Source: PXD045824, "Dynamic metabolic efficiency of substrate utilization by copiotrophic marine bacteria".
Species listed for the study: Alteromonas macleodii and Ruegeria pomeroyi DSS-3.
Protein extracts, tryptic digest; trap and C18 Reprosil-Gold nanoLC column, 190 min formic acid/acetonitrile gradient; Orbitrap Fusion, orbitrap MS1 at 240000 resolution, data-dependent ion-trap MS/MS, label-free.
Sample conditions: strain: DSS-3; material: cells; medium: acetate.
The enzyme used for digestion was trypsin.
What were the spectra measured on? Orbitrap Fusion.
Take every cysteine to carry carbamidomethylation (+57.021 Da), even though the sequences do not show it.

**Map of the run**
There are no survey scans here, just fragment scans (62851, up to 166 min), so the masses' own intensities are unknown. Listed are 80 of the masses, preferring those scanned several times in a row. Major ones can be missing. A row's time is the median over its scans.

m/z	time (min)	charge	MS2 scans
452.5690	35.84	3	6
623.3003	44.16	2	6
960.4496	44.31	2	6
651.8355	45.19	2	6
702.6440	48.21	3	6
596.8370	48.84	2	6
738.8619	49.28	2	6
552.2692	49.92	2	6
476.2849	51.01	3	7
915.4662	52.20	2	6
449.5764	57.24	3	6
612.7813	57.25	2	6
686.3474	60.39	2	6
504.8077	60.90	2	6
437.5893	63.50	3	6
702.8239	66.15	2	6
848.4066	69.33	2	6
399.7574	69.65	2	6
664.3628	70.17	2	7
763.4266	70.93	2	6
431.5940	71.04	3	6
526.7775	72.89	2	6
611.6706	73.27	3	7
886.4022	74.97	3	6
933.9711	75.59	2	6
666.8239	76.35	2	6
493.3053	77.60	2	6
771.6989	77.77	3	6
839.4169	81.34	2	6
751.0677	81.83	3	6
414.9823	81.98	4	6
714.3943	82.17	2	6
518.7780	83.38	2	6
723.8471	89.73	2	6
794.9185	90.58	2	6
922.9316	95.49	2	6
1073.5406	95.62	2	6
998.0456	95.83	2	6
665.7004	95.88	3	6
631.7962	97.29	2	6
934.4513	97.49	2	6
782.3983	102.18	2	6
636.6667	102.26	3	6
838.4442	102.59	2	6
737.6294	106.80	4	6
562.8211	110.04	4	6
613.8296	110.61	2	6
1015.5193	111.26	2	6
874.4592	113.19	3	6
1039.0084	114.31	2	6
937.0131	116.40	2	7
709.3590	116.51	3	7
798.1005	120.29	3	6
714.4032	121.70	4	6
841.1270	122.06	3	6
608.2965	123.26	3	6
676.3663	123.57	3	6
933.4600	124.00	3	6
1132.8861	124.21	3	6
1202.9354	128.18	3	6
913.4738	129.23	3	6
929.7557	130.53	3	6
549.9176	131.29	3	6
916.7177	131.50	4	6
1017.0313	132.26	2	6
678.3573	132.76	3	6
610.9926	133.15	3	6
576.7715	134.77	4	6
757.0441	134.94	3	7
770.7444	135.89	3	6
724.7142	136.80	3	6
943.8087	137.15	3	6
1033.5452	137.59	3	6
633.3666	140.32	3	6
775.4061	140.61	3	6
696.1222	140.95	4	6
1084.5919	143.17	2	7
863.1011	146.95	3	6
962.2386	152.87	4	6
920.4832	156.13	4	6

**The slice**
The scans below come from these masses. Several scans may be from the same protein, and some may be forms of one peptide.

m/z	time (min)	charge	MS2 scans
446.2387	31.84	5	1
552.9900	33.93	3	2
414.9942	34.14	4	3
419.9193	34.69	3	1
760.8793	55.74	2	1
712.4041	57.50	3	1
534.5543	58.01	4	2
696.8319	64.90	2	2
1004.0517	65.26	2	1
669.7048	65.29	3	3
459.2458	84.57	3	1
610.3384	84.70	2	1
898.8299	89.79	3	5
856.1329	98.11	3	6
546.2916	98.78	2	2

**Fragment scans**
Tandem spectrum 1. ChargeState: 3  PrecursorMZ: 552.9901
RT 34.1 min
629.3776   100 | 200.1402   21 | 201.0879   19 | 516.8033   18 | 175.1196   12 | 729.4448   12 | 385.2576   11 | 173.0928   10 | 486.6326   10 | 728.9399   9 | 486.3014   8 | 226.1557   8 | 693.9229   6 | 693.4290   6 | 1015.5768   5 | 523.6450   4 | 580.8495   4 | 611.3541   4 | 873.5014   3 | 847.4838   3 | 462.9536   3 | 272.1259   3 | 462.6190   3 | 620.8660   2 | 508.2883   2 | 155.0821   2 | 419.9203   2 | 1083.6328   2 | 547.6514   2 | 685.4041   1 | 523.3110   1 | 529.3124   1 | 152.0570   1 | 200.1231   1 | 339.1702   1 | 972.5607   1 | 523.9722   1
Possible peptides:
  AEAKPKPAPRPEPLR (0.99)
Source protein: GcrA cell cycle regulator (SPO0956, Q5LUU6)
Annotation:
  173.0928 a2
  175.1196 y1
  200.1402 int. AK
  201.0879 b2
  226.1557 int. KP
  272.1259 b3
  385.2576 y3
  462.6190 y12^3+
  462.9536 y12^3+ M+1
  486.3014 y13^3+
  486.6326 y13^3+ M+1
  508.2883 y9-17^2+
  516.8033 y9^2+
  529.3124 y14^3+
  580.8495 y10^2+
  611.3541 y5
  620.8660 y11-17^2+
  629.3776 y11^2+
  693.4290 y12^2+
  728.9399 y13^2+
  729.4448 y13^2+ M+1
  847.4838 y7-17
  1015.5768 y9-17

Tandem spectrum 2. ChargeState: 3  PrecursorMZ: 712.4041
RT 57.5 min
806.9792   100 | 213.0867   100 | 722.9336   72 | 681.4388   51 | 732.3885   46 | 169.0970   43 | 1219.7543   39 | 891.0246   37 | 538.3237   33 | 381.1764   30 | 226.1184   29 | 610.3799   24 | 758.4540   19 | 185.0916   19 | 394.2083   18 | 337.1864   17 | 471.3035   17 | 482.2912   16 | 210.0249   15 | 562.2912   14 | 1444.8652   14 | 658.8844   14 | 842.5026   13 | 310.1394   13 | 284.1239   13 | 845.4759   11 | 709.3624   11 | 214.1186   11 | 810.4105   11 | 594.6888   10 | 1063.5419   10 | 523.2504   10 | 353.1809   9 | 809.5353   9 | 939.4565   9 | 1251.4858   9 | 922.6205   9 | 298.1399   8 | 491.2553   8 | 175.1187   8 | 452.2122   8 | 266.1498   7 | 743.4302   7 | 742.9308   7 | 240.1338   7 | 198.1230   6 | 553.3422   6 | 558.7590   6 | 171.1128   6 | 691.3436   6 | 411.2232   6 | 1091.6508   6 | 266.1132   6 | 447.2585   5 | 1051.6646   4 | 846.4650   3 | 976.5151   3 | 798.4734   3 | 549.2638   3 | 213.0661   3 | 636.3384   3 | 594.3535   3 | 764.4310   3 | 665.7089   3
Possible peptides:
  AAPDPAPAPQPAEIKPIPARK (0.99)
Source protein: GcrA cell cycle regulator (SPO0956, Q5LUU6)
Annotation:
  169.0970 int. AP
  185.0916 int. PD-28
  198.1230 int. PQ-28
  213.0867 int. PD
  226.1184 int. PQ
  240.1338 b3
  266.1498 int. PAP
  284.1239 int. APD
  298.1399 int. PAE
  310.1394 int. PDP
  337.1864 int. PAPA
  381.1764 int. APDP
  394.2083 int. PAPQ
  411.2232 int. PAEI
  452.2122 b5
  471.3035 y4
  523.2504 b6
  549.2638 int. PDPAPA
  553.3422 y10-17^2+
  610.3799 y11^2+
  636.3384 int. PQPAEI
  681.4388 y6
  691.3436 b8
  722.9336 y13^2+
  758.4540 y14^2+
  798.4734 y15-17^2+
  806.9792 y15^2+
  809.5353 y7
  842.5026 y16^2+
  891.0246 y17^2+
  922.6205 y8
  1051.6646 y9
  1219.7543 y11
  1444.8652 y13

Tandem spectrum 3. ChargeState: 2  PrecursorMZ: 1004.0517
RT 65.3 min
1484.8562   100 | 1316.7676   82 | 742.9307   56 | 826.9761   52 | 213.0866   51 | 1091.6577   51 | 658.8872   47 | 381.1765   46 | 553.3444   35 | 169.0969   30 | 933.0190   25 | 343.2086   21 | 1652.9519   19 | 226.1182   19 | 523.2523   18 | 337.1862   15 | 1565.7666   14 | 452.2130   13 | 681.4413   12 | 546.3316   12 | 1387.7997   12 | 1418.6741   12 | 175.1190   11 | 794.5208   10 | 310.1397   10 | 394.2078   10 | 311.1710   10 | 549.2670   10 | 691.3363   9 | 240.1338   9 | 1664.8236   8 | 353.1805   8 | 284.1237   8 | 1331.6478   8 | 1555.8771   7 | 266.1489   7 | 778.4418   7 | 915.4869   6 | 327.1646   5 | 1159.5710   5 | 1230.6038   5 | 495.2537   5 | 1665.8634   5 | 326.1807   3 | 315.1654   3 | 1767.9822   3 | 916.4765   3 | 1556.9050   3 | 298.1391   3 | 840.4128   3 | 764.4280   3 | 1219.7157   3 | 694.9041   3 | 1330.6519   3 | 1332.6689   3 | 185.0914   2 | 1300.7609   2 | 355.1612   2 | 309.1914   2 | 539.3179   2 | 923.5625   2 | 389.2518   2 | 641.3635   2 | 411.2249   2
Compared with scan 2, this peptide measures about 128.10 Da lighter. The peaks in common include scan 2's b3, b5, b6 and b8. Moved by the same mass: that scan's y4 to 343.2086 (y3 here), y6 to 553.3444 (y5 here), y7 to 681.4413 (y6 here), y8 to 794.5208 (y7 here), y9 to 923.5625 (y8 here).
Possible peptides:
  AAPDPAPAPQPAEIKPIPAR (0.99)
Source protein: GcrA cell cycle regulator (SPO0956, Q5LUU6)
Annotation:
  169.0969 int. AP
  175.1190 y1
  185.0914 int. PD-28
  213.0866 int. PD
  226.1182 int. PQ
  240.1338 b3
  266.1489 int. PAP
  284.1237 int. APD
  298.1391 int. PAE
  310.1397 int. PDP
  326.1807 y3-17
  327.1646 a4
  337.1862 int. PAPA
  343.2086 y3
  355.1612 b4
  381.1765 int. APDP
  394.2078 int. PAPQ
  411.2249 int. PAEI
  452.2130 b5
  495.2537 a6
  523.2523 b6
  539.3179 int. PAEIK
  546.3316 y10^2+
  549.2670 int. PDPAPA
  553.3444 y5
  658.8872 y12^2+
  681.4413 y6
  691.3363 b8
  742.9307 y14^2+
  778.4418 y15^2+
  794.5208 y7
  826.9761 y16^2+
  923.5625 y8
  933.0190 y18^2+
  1091.6577 y10
  1219.7157 y11
  1316.7676 y12
  1387.7997 y13
  1484.8562 y14
  1555.8771 y15
  1652.9519 y16
  1767.9822 y17
Further peaks fit a co-eluting peptide: KSQVFSTAEDNQNAVTIR [z=2] - y3 389.2518, y10 1159.5710, y11 1230.6038, y12 1331.6478, y15 1664.8236

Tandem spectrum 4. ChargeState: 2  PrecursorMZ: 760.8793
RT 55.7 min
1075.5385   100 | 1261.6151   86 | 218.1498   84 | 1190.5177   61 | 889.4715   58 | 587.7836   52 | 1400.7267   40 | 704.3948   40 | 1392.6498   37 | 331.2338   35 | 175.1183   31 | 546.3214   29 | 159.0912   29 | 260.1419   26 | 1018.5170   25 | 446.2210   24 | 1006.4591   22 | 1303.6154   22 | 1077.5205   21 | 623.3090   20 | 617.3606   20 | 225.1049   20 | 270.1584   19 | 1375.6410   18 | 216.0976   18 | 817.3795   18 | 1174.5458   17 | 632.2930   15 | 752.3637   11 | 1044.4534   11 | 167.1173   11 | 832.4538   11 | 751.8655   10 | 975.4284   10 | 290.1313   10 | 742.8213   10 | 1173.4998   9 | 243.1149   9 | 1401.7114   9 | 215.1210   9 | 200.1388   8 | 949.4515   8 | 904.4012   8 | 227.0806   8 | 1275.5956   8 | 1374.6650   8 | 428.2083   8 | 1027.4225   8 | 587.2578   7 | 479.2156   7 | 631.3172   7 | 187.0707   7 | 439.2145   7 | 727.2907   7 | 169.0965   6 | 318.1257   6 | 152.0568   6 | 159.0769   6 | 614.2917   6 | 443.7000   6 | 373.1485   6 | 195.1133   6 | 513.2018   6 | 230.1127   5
Possible peptides:
  KMWGEGQSASQIAK (0.99)
Source protein: GcrA cell cycle regulator (SPO0956, Q5LUU6)
Annotation:
  159.0769 int. SA
  159.0912 imm. W
  187.0707 int. GE
  200.1388 y2-18
  216.0976 int. QS
  218.1498 y2
  243.1149 b2-17
  260.1419 b2
  290.1313 int. MW-28
  318.1257 int. MW
  331.2338 y3
  373.1485 int. WGE
  428.2083 b3-18
  443.7000 b8-18^2+
  446.2210 b3
  479.2156 b9-18^2+
  546.3214 y5
  587.2578 b11-17^2+
  617.3606 y6
  631.3172 y12^2+
  632.2930 b5
  704.3948 y7
  751.8655 precursor-18^2+
  752.3637 precursor-17^2+
  832.4538 y8
  889.4715 y9
  904.4012 b8
  975.4284 b9
  1018.5170 y10
  1044.4534 b10-18
  1075.5385 y11
  1173.4998 b11-17
  1190.5177 b11
  1261.6151 y12
  1303.6154 b12
  1374.6650 b13
  1375.6410 y13-17
  1392.6498 y13

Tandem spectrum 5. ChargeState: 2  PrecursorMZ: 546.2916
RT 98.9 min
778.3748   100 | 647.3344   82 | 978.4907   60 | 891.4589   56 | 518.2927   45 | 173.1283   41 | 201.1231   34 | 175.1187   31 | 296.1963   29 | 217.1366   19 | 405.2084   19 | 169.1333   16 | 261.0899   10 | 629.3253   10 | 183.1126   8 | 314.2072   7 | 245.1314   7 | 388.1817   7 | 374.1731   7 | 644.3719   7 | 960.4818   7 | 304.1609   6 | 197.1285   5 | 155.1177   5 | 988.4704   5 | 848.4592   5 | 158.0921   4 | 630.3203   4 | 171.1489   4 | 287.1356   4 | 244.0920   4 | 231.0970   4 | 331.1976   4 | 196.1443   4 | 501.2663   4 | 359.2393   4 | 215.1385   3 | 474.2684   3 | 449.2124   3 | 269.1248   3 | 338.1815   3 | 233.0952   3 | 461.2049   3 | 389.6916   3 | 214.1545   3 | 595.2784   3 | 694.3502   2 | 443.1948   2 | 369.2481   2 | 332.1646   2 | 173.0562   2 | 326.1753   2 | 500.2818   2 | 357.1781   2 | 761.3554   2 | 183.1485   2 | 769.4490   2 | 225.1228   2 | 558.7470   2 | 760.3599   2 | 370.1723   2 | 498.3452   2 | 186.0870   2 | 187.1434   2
Possible peptides:
  LSLMELTER (0.99)
Source protein: GcrA cell cycle regulator (SPO0956, Q5LUU6)
Annotation:
  158.0921 y1-17
  173.1283 a2
  175.1187 y1
  183.1126 b2-18
  187.1434 int. LT-28
  197.1285 int. LT-18
  201.1231 b2
  215.1385 int. LT
  217.1366 int. LM-28
  231.0970 int. TE
  233.0952 int. ME-28
  245.1314 int. LM
  261.0899 int. ME
  287.1356 y2-17
  296.1963 b3-18
  304.1609 y2
  314.2072 b3
  332.1646 int. SLM
  374.1731 int. LME
  388.1817 y3-17
  389.6916 y6^2+
  405.2084 y3
  461.2049 int. SLME
  500.2818 y4-18
  501.2663 y4-17
  518.2927 y4
  629.3253 y5-18
  647.3344 y5
  760.3599 y6-18
  761.3554 y6-17
  778.3748 y6
  891.4589 y7
  960.4818 y8-18
  978.4907 y8

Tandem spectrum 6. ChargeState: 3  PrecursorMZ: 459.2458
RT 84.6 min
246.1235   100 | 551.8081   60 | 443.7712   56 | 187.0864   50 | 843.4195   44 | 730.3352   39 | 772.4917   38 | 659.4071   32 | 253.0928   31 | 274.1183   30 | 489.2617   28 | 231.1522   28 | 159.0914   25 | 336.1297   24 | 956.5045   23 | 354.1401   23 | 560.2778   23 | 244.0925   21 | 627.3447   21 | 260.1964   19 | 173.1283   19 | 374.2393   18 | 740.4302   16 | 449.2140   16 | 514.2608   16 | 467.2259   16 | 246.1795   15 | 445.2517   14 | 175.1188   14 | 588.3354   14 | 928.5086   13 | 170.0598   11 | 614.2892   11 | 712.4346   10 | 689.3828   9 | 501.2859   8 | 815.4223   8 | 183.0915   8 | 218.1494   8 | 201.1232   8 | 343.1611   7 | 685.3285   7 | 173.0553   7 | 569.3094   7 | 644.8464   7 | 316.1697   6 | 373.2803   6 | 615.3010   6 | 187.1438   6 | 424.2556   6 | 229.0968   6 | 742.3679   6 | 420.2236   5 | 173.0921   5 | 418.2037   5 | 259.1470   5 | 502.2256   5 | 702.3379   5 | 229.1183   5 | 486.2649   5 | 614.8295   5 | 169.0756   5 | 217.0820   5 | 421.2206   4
Possible peptides:
  SWTDERVELLK (0.99)
Source protein: GcrA cell cycle regulator (SPO0956, Q5LUU6)
Annotation:
  159.0914 imm. W
  187.1438 y3^2+
  246.1235 a2
  260.1964 y2
  274.1183 b2
  373.2803 y3
  443.7712 y7^2+
  501.2859 y8^2+
  502.2256 b8^2+
  514.2608 int. ERVE
  551.8081 y9^2+
  644.8464 y10^2+
Further peaks fit a co-eluting peptide: DHTIFATVDGAVK [z=3] - y2 246.1795, b2 253.0928, b3 354.1401, y4 374.2393, b4 467.2259, y6 588.3354, b5 614.2892, b6 685.3285, y7 689.3828

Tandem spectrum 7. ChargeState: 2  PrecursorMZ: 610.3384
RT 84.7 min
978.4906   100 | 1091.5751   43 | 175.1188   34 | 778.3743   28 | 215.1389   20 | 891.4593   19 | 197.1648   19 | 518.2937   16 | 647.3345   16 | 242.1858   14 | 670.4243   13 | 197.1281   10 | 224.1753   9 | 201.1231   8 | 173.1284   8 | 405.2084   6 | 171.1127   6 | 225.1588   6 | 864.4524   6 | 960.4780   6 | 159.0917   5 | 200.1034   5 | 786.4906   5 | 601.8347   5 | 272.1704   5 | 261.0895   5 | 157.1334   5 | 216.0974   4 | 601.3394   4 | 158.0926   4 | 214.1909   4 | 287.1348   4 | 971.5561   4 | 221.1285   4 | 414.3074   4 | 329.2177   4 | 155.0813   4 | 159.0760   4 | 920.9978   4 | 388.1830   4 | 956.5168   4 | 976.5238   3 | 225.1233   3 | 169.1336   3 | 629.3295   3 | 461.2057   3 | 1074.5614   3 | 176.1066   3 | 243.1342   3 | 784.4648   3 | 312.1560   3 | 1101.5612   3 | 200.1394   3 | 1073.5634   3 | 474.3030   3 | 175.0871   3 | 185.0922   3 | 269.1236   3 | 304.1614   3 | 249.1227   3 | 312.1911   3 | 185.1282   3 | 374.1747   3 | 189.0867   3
Relative to scan 5, this peptide measures about 128.09 Da heavier. Shared peaks include scan 5's y1, y2, y3, y4, y5, y6, y7 and y8. Moved by the same mass: scan 5's b2 to 329.2177 (b3 here).
Possible peptides:
  KLSLMELTER (0.99)
Source protein: GcrA cell cycle regulator (SPO0956, Q5LUU6)
Annotation:
  158.0926 y1-17
  173.1284 int. LS-28
  175.1188 y1
  197.1281 int. LT-18
  201.1231 int. LS
  214.1909 a2
  215.1389 int. LT
  224.1753 b2-18
  225.1233 int. EL-18
  225.1588 b2-17
  242.1858 b2
  243.1342 int. EL
  261.0895 int. ME
  287.1348 y2-17
  304.1614 y2
  312.1911 b3-17
  329.2177 b3
  374.1747 int. LME
  388.1830 y3-17
  405.2084 y3
  461.2057 int. SLME
  518.2937 y4
  629.3295 y5-18
  647.3345 y5
  778.3743 y6
  891.4593 y7
  960.4780 y8-18
  978.4906 y8
  1073.5634 y9-18
  1074.5614 y9-18 M+1
  1091.5751 y9

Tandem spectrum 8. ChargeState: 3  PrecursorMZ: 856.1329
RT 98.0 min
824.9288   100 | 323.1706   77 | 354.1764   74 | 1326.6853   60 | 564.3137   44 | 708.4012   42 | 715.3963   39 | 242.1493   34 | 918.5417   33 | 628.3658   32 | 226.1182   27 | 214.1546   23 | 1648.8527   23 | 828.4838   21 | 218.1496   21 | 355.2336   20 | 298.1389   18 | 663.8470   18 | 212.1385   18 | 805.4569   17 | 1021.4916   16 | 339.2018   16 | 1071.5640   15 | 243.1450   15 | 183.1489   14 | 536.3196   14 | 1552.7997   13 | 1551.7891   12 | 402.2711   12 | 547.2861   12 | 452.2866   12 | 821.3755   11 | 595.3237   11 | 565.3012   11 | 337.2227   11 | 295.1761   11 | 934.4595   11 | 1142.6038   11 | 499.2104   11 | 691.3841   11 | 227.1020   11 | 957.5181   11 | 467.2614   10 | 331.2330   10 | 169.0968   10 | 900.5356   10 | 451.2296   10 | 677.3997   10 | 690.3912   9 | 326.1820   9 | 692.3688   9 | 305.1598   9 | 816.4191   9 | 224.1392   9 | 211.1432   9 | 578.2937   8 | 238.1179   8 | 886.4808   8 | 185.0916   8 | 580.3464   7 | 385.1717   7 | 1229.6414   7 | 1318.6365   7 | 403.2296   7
Possible peptides:
  QIIPAGQPLPPQPSANEISPEALAK (0.99)
Source protein: GcrA cell cycle regulator (SPO0956, Q5LUU6)
Annotation:
  169.0968 int. PA
  183.1489 int. IP-28
  185.0916 int. PS
  211.1432 int. IP
  214.1546 a2
  218.1496 y2
  224.1392 b2-18
  226.1182 int. QP
  227.1020 int. PE
  242.1493 b2
  298.1389 int. PEA
  323.1706 int. PPQ
  331.2330 y3
  337.2227 b3-18
  339.2018 int. QPL
  354.1764 int. PAGQ
  355.2336 b3
  385.1717 int. SPEA
  402.2711 y4
  451.2296 int. PAGQP
  452.2866 b4
  499.2104 int. PSANE
  564.3137 int. PAGQPL
  578.2937 int. PPQPSA
  580.3464 b6
  628.3658 y6
  663.8470 y13^2+
  690.3912 b7-18
  691.3841 b7-17
  708.4012 b7
  715.3963 y7
  805.4569 b8
  816.4191 y16-17^2+
  824.9288 y16^2+
  828.4838 y8
  900.5356 b9-18
  918.5417 b9
  957.5181 y9
  1071.5640 y10
  1142.6038 y11
  1229.6414 y12
  1326.6853 y13
  1551.7891 y15
  1552.7997 y15 M+1
  1648.8527 y16

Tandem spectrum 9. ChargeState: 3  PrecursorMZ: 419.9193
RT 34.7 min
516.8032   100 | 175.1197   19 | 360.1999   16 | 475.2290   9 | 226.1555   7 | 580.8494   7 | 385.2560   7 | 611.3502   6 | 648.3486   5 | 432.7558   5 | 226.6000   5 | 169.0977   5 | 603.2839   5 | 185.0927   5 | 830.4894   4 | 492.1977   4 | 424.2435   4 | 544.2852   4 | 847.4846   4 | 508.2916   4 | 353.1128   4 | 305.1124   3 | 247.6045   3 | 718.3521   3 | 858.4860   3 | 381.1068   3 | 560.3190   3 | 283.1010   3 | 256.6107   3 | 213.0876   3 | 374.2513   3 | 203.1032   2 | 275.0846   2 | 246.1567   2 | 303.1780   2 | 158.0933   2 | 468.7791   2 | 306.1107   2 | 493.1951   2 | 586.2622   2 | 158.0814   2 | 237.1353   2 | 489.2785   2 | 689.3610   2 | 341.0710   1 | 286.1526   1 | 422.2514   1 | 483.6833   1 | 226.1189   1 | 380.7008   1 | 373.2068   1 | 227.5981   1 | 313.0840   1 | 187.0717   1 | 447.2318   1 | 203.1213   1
Relative to scan 1, this peptide measures about 399.21 Da lighter. Recurring here: scan 1's y1, y3, y5, y9^2+ and y10^2+.
Possible peptides:
  PKPAPRPEPLR (0.99)
Source protein: GcrA cell cycle regulator (SPO0956, Q5LUU6)
Annotation:
  158.0933 y1-17
  169.0977 int. PA
  175.1197 y1
  226.1555 b2
  246.1567 b5^2+
  385.2560 y3
  422.2514 int. PAPR
  424.2435 y7-17^2+
  432.7558 y7^2+
  508.2916 y9-17^2+
  516.8032 y9^2+
  580.8494 y10^2+
  611.3502 y5
  648.3486 int. PAPRPE
  847.4846 y7-17

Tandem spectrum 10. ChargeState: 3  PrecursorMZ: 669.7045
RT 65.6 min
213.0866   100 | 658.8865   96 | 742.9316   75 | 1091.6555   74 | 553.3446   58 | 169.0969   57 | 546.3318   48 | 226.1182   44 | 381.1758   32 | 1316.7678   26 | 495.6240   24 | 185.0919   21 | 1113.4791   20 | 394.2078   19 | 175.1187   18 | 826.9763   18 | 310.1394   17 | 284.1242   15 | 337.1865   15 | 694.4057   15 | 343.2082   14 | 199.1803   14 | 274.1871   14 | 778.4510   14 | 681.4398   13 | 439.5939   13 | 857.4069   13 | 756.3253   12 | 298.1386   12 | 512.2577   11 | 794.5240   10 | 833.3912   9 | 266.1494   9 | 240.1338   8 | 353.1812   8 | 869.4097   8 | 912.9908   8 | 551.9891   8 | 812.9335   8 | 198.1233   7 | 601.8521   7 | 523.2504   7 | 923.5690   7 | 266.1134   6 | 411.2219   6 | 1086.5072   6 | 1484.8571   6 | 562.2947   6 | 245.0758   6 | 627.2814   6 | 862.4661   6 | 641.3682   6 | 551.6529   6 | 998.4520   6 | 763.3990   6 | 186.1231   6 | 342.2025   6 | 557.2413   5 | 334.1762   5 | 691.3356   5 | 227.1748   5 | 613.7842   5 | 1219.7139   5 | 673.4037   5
The same neutral mass as scan 3, in a different charge state and at about the same time. The peaks in common include that scan's y10^2+, y11, y12, y12^2+, y14, y14^2+, y15^2+ and y16^2+.
Possible peptides:
  AAPDPAPAPQPAEIKPIPAR (0.98)
Source protein: GcrA cell cycle regulator (SPO0956, Q5LUU6)
Annotation:
  169.0969 int. AP
  175.1187 y1
  185.0919 int. PD-28
  198.1233 int. PQ-28
  213.0866 int. PD
  226.1182 int. PQ
  240.1338 b3
  266.1494 int. PAP
  284.1242 int. APD
  298.1386 int. PAE
  310.1394 int. PDP
  337.1865 int. PAPA
  343.2082 y3
  381.1758 int. APDP
  394.2078 int. PAPQ
  411.2219 int. PAEI
  523.2504 b6
  546.3318 y10^2+
  553.3446 y5
  562.2947 int. PAPAPQ
  601.8521 y11-17^2+
  658.8865 y12^2+
  681.4398 y6
  691.3356 b8
  694.4057 y13^2+
  742.9316 y14^2+
  778.4510 y15^2+
  794.5240 y7
  826.9763 y16^2+
  923.5690 y8
  1091.6555 y10
  1219.7139 y11
  1316.7678 y12
  1484.8571 y14

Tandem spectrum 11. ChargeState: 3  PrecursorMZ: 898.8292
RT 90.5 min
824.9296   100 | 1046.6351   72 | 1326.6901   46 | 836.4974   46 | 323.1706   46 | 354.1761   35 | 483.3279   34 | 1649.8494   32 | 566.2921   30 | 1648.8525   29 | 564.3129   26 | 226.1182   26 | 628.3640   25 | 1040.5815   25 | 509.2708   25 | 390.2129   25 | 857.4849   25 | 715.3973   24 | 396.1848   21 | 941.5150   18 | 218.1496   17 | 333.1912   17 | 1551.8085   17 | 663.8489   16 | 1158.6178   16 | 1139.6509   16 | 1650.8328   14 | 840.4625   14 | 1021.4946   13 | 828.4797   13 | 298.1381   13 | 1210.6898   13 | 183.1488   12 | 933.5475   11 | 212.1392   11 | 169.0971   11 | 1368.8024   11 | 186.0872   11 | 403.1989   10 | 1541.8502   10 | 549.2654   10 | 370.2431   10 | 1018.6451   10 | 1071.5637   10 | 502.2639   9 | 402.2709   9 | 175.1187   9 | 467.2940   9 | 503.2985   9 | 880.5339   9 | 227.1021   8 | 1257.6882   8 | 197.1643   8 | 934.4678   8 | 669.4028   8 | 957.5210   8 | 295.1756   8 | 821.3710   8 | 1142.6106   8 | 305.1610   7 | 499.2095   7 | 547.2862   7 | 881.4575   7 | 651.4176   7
Relative to scan 8, the neutral mass is about 128.09 Da heavier. The peaks in common include that scan's y9, y10, y11, y13, y13^2+, y15, y16 and y16^2+. Moved by the same mass: scan 8's b2 to 370.2431 (b3 here), b3 to 483.3279 (b4 here), b7 to 836.4974 (b8 here), b8 to 933.5475 (b9 here), b9 to 1046.6351 (b10 here).
Possible peptides:
  KQIIPAGQPLPPQPSANEISPEALAK (0.99)
Source protein: GcrA cell cycle regulator (SPO0956, Q5LUU6)
Annotation:
  169.0971 int. PA
  186.0872 int. GQ
  218.1496 y2
  226.1182 int. QP
  227.1021 int. PE
  298.1381 int. PEA
  323.1706 int. PPQ
  354.1761 int. PAGQ
  370.2431 b3
  402.2709 y4
  483.3279 b4
  564.3129 int. PAGQPL
  628.3640 y6
  651.4176 b6
  663.8489 y13^2+
  715.3973 y7
  824.9296 y16^2+
  828.4797 y8
  836.4974 b8
  933.5475 b9
  957.5210 y9
  1018.6451 a10
  1046.6351 b10
  1071.5637 y10
  1142.6106 y11
  1326.6901 y13
  1368.8024 b13
  1551.8085 y15
  1648.8525 y16
  1649.8494 y16 M+1

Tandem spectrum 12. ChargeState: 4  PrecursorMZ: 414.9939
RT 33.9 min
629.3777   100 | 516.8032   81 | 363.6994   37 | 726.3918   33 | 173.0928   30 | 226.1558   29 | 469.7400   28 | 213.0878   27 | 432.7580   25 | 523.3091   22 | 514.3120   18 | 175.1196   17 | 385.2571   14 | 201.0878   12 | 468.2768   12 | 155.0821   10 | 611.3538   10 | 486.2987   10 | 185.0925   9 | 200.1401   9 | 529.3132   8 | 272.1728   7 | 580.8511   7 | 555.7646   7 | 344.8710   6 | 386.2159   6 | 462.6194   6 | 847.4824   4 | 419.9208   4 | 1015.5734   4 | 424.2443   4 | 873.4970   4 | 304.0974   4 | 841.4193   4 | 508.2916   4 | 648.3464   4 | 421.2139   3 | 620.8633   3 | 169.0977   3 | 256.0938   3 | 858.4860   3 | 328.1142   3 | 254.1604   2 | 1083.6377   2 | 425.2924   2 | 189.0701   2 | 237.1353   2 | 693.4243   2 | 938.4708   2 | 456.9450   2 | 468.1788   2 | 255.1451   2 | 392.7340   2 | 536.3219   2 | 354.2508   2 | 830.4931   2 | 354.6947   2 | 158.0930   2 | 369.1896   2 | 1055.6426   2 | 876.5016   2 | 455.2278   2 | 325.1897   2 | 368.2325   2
Same neutral mass as scan 1, at another charge and at about the same time. Shared peaks include scan 1's y5, y9^2+, y10^2+, y11^2+, y12^2+, y12^3+, y13^3+ and y14^3+.
Possible peptides:
  AEAKPKPAPRPEPLR (0.98)
Source protein: GcrA cell cycle regulator (SPO0956, Q5LUU6)
Annotation:
  158.0930 y1-17
  169.0977 int. PA
  173.0928 a2
  175.1196 y1
  200.1401 int. AK
  201.0878 b2
  226.1558 int. KP
  254.1604 int. PR
  344.8710 y9^3+
  354.2508 int. KPK
  368.2325 y3-17
  385.2571 y3
  419.9208 y11^3+
  424.2443 y7-17^2+
  425.2924 int. AKPK
  432.7580 y7^2+
  462.6194 y12^3+
  468.2768 y8^2+
  486.2987 y13^3+
  508.2916 y9-17^2+
  516.8032 y9^2+
  529.3132 y14^3+
  580.8511 y10^2+
  611.3538 y5
  620.8633 y11-17^2+
  629.3777 y11^2+
  648.3464 int. PAPRPE
  693.4243 y12^2+
  847.4824 y7-17
  1015.5734 y9-17
Further peaks fit a co-eluting peptide: MGDPDPDKNPR [z=3] - b2 189.0701, y2 272.1728, b3 304.0974, y3 386.2159, y4 514.3120, y6 726.3918, y7 841.4193, y8 938.4708

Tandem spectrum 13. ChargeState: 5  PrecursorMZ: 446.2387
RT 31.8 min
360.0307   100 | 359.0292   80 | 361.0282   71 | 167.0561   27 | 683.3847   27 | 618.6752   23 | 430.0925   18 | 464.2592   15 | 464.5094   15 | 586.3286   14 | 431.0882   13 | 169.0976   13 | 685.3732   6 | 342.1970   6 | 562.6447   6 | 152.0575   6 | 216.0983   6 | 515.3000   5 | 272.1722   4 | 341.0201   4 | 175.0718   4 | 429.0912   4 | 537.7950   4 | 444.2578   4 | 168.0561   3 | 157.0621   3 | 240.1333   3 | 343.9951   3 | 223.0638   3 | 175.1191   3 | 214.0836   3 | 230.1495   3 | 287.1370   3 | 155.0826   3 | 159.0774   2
Possible peptides:
  SSGAAPASTKAETKEKPAAATPR (0.90)
Source protein: GcrA cell cycle regulator (SPO0956, Q5LUU6)
Annotation:
  157.0621 b2-18
  175.0718 b2
  175.1191 y1
  214.0836 b3-18
  216.0983 int. SGA
  240.1333 int. AAP
  272.1722 y2
  287.1370 int. SGAA
  342.1970 y7^2+
  444.2578 y4
  515.3000 y5
  562.6447 y16^3+
  586.3286 y6
  618.6752 y18^3+
  683.3847 y7
  685.3732 y13^2+

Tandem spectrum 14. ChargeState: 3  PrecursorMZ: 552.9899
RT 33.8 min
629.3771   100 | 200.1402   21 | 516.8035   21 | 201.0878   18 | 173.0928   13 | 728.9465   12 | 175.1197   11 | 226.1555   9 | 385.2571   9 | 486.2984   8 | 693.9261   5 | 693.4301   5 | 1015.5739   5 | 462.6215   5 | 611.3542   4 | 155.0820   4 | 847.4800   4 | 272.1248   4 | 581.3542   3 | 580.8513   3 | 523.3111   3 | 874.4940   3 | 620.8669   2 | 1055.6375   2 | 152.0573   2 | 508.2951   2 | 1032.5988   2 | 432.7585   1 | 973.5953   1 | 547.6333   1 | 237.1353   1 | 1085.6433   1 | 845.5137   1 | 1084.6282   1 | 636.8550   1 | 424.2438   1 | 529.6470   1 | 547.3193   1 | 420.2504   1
The same precursor as scan 1 and at about the same time. Recurring here: scan 1's y5, y9^2+, y10^2+, y11^2+, y12^2+, y12^3+, y13^2+ and y13^3+.
Possible peptides:
  AEAKPKPAPRPEPLR (0.99)
Source protein: GcrA cell cycle regulator (SPO0956, Q5LUU6)
Annotation:
  173.0928 a2
  175.1197 y1
  200.1402 int. AK
  201.0878 b2
  226.1555 int. KP
  272.1248 b3
  385.2571 y3
  424.2438 y7-17^2+
  432.7585 y7^2+
  462.6215 y12^3+
  486.2984 y13^3+
  508.2951 y9-17^2+
  516.8035 y9^2+
  547.3193 precursor-17^3+
  580.8513 y10^2+
  581.3542 y10^2+ M+1
  611.3542 y5
  620.8669 y11-17^2+
  629.3771 y11^2+
  636.8550 b12^2+
  693.4301 y12^2+
  693.9261 y12^2+ M+1
  728.9465 y13^2+
  847.4800 y7-17
  1015.5739 y9-17
  1032.5988 y9

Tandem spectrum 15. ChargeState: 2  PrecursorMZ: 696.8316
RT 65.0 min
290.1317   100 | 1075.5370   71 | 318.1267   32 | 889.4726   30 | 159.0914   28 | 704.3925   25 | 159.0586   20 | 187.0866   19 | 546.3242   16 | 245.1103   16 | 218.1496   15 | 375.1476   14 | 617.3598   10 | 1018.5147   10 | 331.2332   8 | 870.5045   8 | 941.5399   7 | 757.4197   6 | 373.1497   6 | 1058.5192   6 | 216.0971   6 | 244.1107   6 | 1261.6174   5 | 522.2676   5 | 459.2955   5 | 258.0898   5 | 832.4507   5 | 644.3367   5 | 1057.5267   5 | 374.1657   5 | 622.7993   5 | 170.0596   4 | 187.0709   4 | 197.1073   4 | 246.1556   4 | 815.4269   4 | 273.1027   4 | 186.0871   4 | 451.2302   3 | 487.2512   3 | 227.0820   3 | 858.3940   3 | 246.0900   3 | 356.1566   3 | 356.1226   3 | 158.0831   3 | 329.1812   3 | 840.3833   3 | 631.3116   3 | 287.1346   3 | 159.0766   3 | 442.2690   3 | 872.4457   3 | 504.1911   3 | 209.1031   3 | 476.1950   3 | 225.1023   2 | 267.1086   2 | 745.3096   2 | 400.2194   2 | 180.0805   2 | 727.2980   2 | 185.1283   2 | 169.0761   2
Against scan 4, the neutral mass is about 128.10 Da lighter. The peaks in common include scan 4's y6, y7, y8, y9, y10, y11, y12 and y12^2+. Moved by the same mass: that scan's b3 to 318.1267 (b2 here), b5 to 504.1911 (b4 here).
Possible peptides:
  MWGEGQSASQIAK (0.99)
Source protein: GcrA cell cycle regulator (SPO0956, Q5LUU6)
Annotation:
  159.0766 int. SA
  159.0914 imm. W
  186.0871 int. GQ
  187.0709 int. GE
  216.0971 int. QS
  218.1496 y2
  287.1346 int. QSA
  290.1317 a2
  318.1267 b2
  329.1812 int. SQI
  331.2332 y3
  373.1497 int. WGE
  374.1657 int. QSAS
  375.1476 b3
  400.2194 int. ASQI
  442.2690 y4-17
  459.2955 y4
  476.1950 a4
  504.1911 b4
  546.3242 y5
  617.3598 y6
  622.7993 y12-17^2+
  631.3116 y12^2+
  704.3925 y7
  815.4269 y8-17
  832.4507 y8
  872.4457 y9-17
  889.4726 y9
  1018.5147 y10
  1057.5267 y11-18
  1058.5192 y11-17
  1075.5370 y11
  1261.6174 y12
Further peaks fit a co-eluting peptide: ALEHAILTAPEAR [z=2] - b2 185.1283, y2 246.1556, b4 451.2302, b5 522.2676, y6 644.3367, y7 757.4197, y8 870.5045, y9 941.5399

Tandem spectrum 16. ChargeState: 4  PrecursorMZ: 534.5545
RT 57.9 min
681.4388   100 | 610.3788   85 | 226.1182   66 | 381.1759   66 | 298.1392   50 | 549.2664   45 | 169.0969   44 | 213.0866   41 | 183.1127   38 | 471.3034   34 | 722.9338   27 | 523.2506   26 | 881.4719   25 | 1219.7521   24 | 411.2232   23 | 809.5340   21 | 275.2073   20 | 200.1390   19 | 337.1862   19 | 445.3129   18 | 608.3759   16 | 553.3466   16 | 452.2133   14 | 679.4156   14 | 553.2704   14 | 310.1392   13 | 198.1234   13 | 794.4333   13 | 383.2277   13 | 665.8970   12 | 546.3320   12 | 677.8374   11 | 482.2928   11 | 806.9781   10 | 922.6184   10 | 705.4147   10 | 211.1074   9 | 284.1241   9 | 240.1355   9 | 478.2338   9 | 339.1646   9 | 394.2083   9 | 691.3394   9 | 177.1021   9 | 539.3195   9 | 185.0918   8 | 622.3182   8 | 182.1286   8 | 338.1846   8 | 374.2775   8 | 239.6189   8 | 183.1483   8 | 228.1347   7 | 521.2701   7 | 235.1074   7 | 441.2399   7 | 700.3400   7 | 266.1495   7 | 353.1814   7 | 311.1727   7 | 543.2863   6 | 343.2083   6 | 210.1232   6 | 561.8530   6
Same neutral mass as scan 2, in a different charge state and at about the same time. The peaks in common include scan 2's y4, y6, y7, y8, y11, y11^2+, y13^2+ and y15^2+.
Possible peptides:
  AAPDPAPAPQPAEIKPIPARK (0.98)
Source protein: GcrA cell cycle regulator (SPO0956, Q5LUU6)
Annotation:
  240.1355 b3
  266.1495 int. PAP
  284.1241 int. APD
  298.1392 int. PAE
  310.1392 int. PDP
  337.1862 int. PAPA
  381.1759 int. APDP
  394.2083 int. PAPQ
  411.2232 int. PAEI
  452.2133 b5
  471.3034 y4
  482.2928 y13^3+
  523.2506 b6
  539.3195 int. PAEIK
  549.2664 int. PDPAPA
  561.8530 y10^2+
  610.3788 y11^2+
  665.8970 y12-17^2+
  681.4388 y6
  691.3394 b8
  722.9338 y13^2+
  806.9781 y15^2+
  809.5340 y7
  881.4719 b18^2+
  922.6184 y8
  1219.7521 y11

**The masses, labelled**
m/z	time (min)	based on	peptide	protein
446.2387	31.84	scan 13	SSGAAPASTKAETKEKPAAATPR	GcrA cell cycle regulator (Q5LUU6)
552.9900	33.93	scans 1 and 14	AEAKPKPAPRPEPLR	GcrA cell cycle regulator (Q5LUU6)
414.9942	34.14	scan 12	AEAKPKPAPRPEPLR	GcrA cell cycle regulator (Q5LUU6)
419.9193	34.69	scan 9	PKPAPRPEPLR	GcrA cell cycle regulator (Q5LUU6)
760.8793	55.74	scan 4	KMWGEGQSASQIAK	GcrA cell cycle regulator (Q5LUU6)
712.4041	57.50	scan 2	AAPDPAPAPQPAEIKPIPARK	GcrA cell cycle regulator (Q5LUU6)
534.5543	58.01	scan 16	AAPDPAPAPQPAEIKPIPARK	GcrA cell cycle regulator (Q5LUU6)
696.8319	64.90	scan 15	MWGEGQSASQIAK	GcrA cell cycle regulator (Q5LUU6)
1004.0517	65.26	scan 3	AAPDPAPAPQPAEIKPIPAR	GcrA cell cycle regulator (Q5LUU6)
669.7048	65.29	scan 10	AAPDPAPAPQPAEIKPIPAR	GcrA cell cycle regulator (Q5LUU6)
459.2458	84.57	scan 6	SWTDERVELLK	GcrA cell cycle regulator (Q5LUU6)
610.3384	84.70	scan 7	KLSLMELTER	GcrA cell cycle regulator (Q5LUU6)
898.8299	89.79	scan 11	KQIIPAGQPLPPQPSANEISPEALAK	GcrA cell cycle regulator (Q5LUU6)
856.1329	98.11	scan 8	QIIPAGQPLPPQPSANEISPEALAK	GcrA cell cycle regulator (Q5LUU6)
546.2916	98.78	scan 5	LSLMELTER	GcrA cell cycle regulator (Q5LUU6)

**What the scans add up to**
- Scans 1, 2, 3, 4, 5, 6, 7, 8, 9, 10, 11, 12, 13, 14, 15 and 16: 12 peptides of GcrA cell cycle regulator (SPO0956, Q5LUU6). These scans cover residues 2-26, 49-132 and 142-151 of its 198 residues.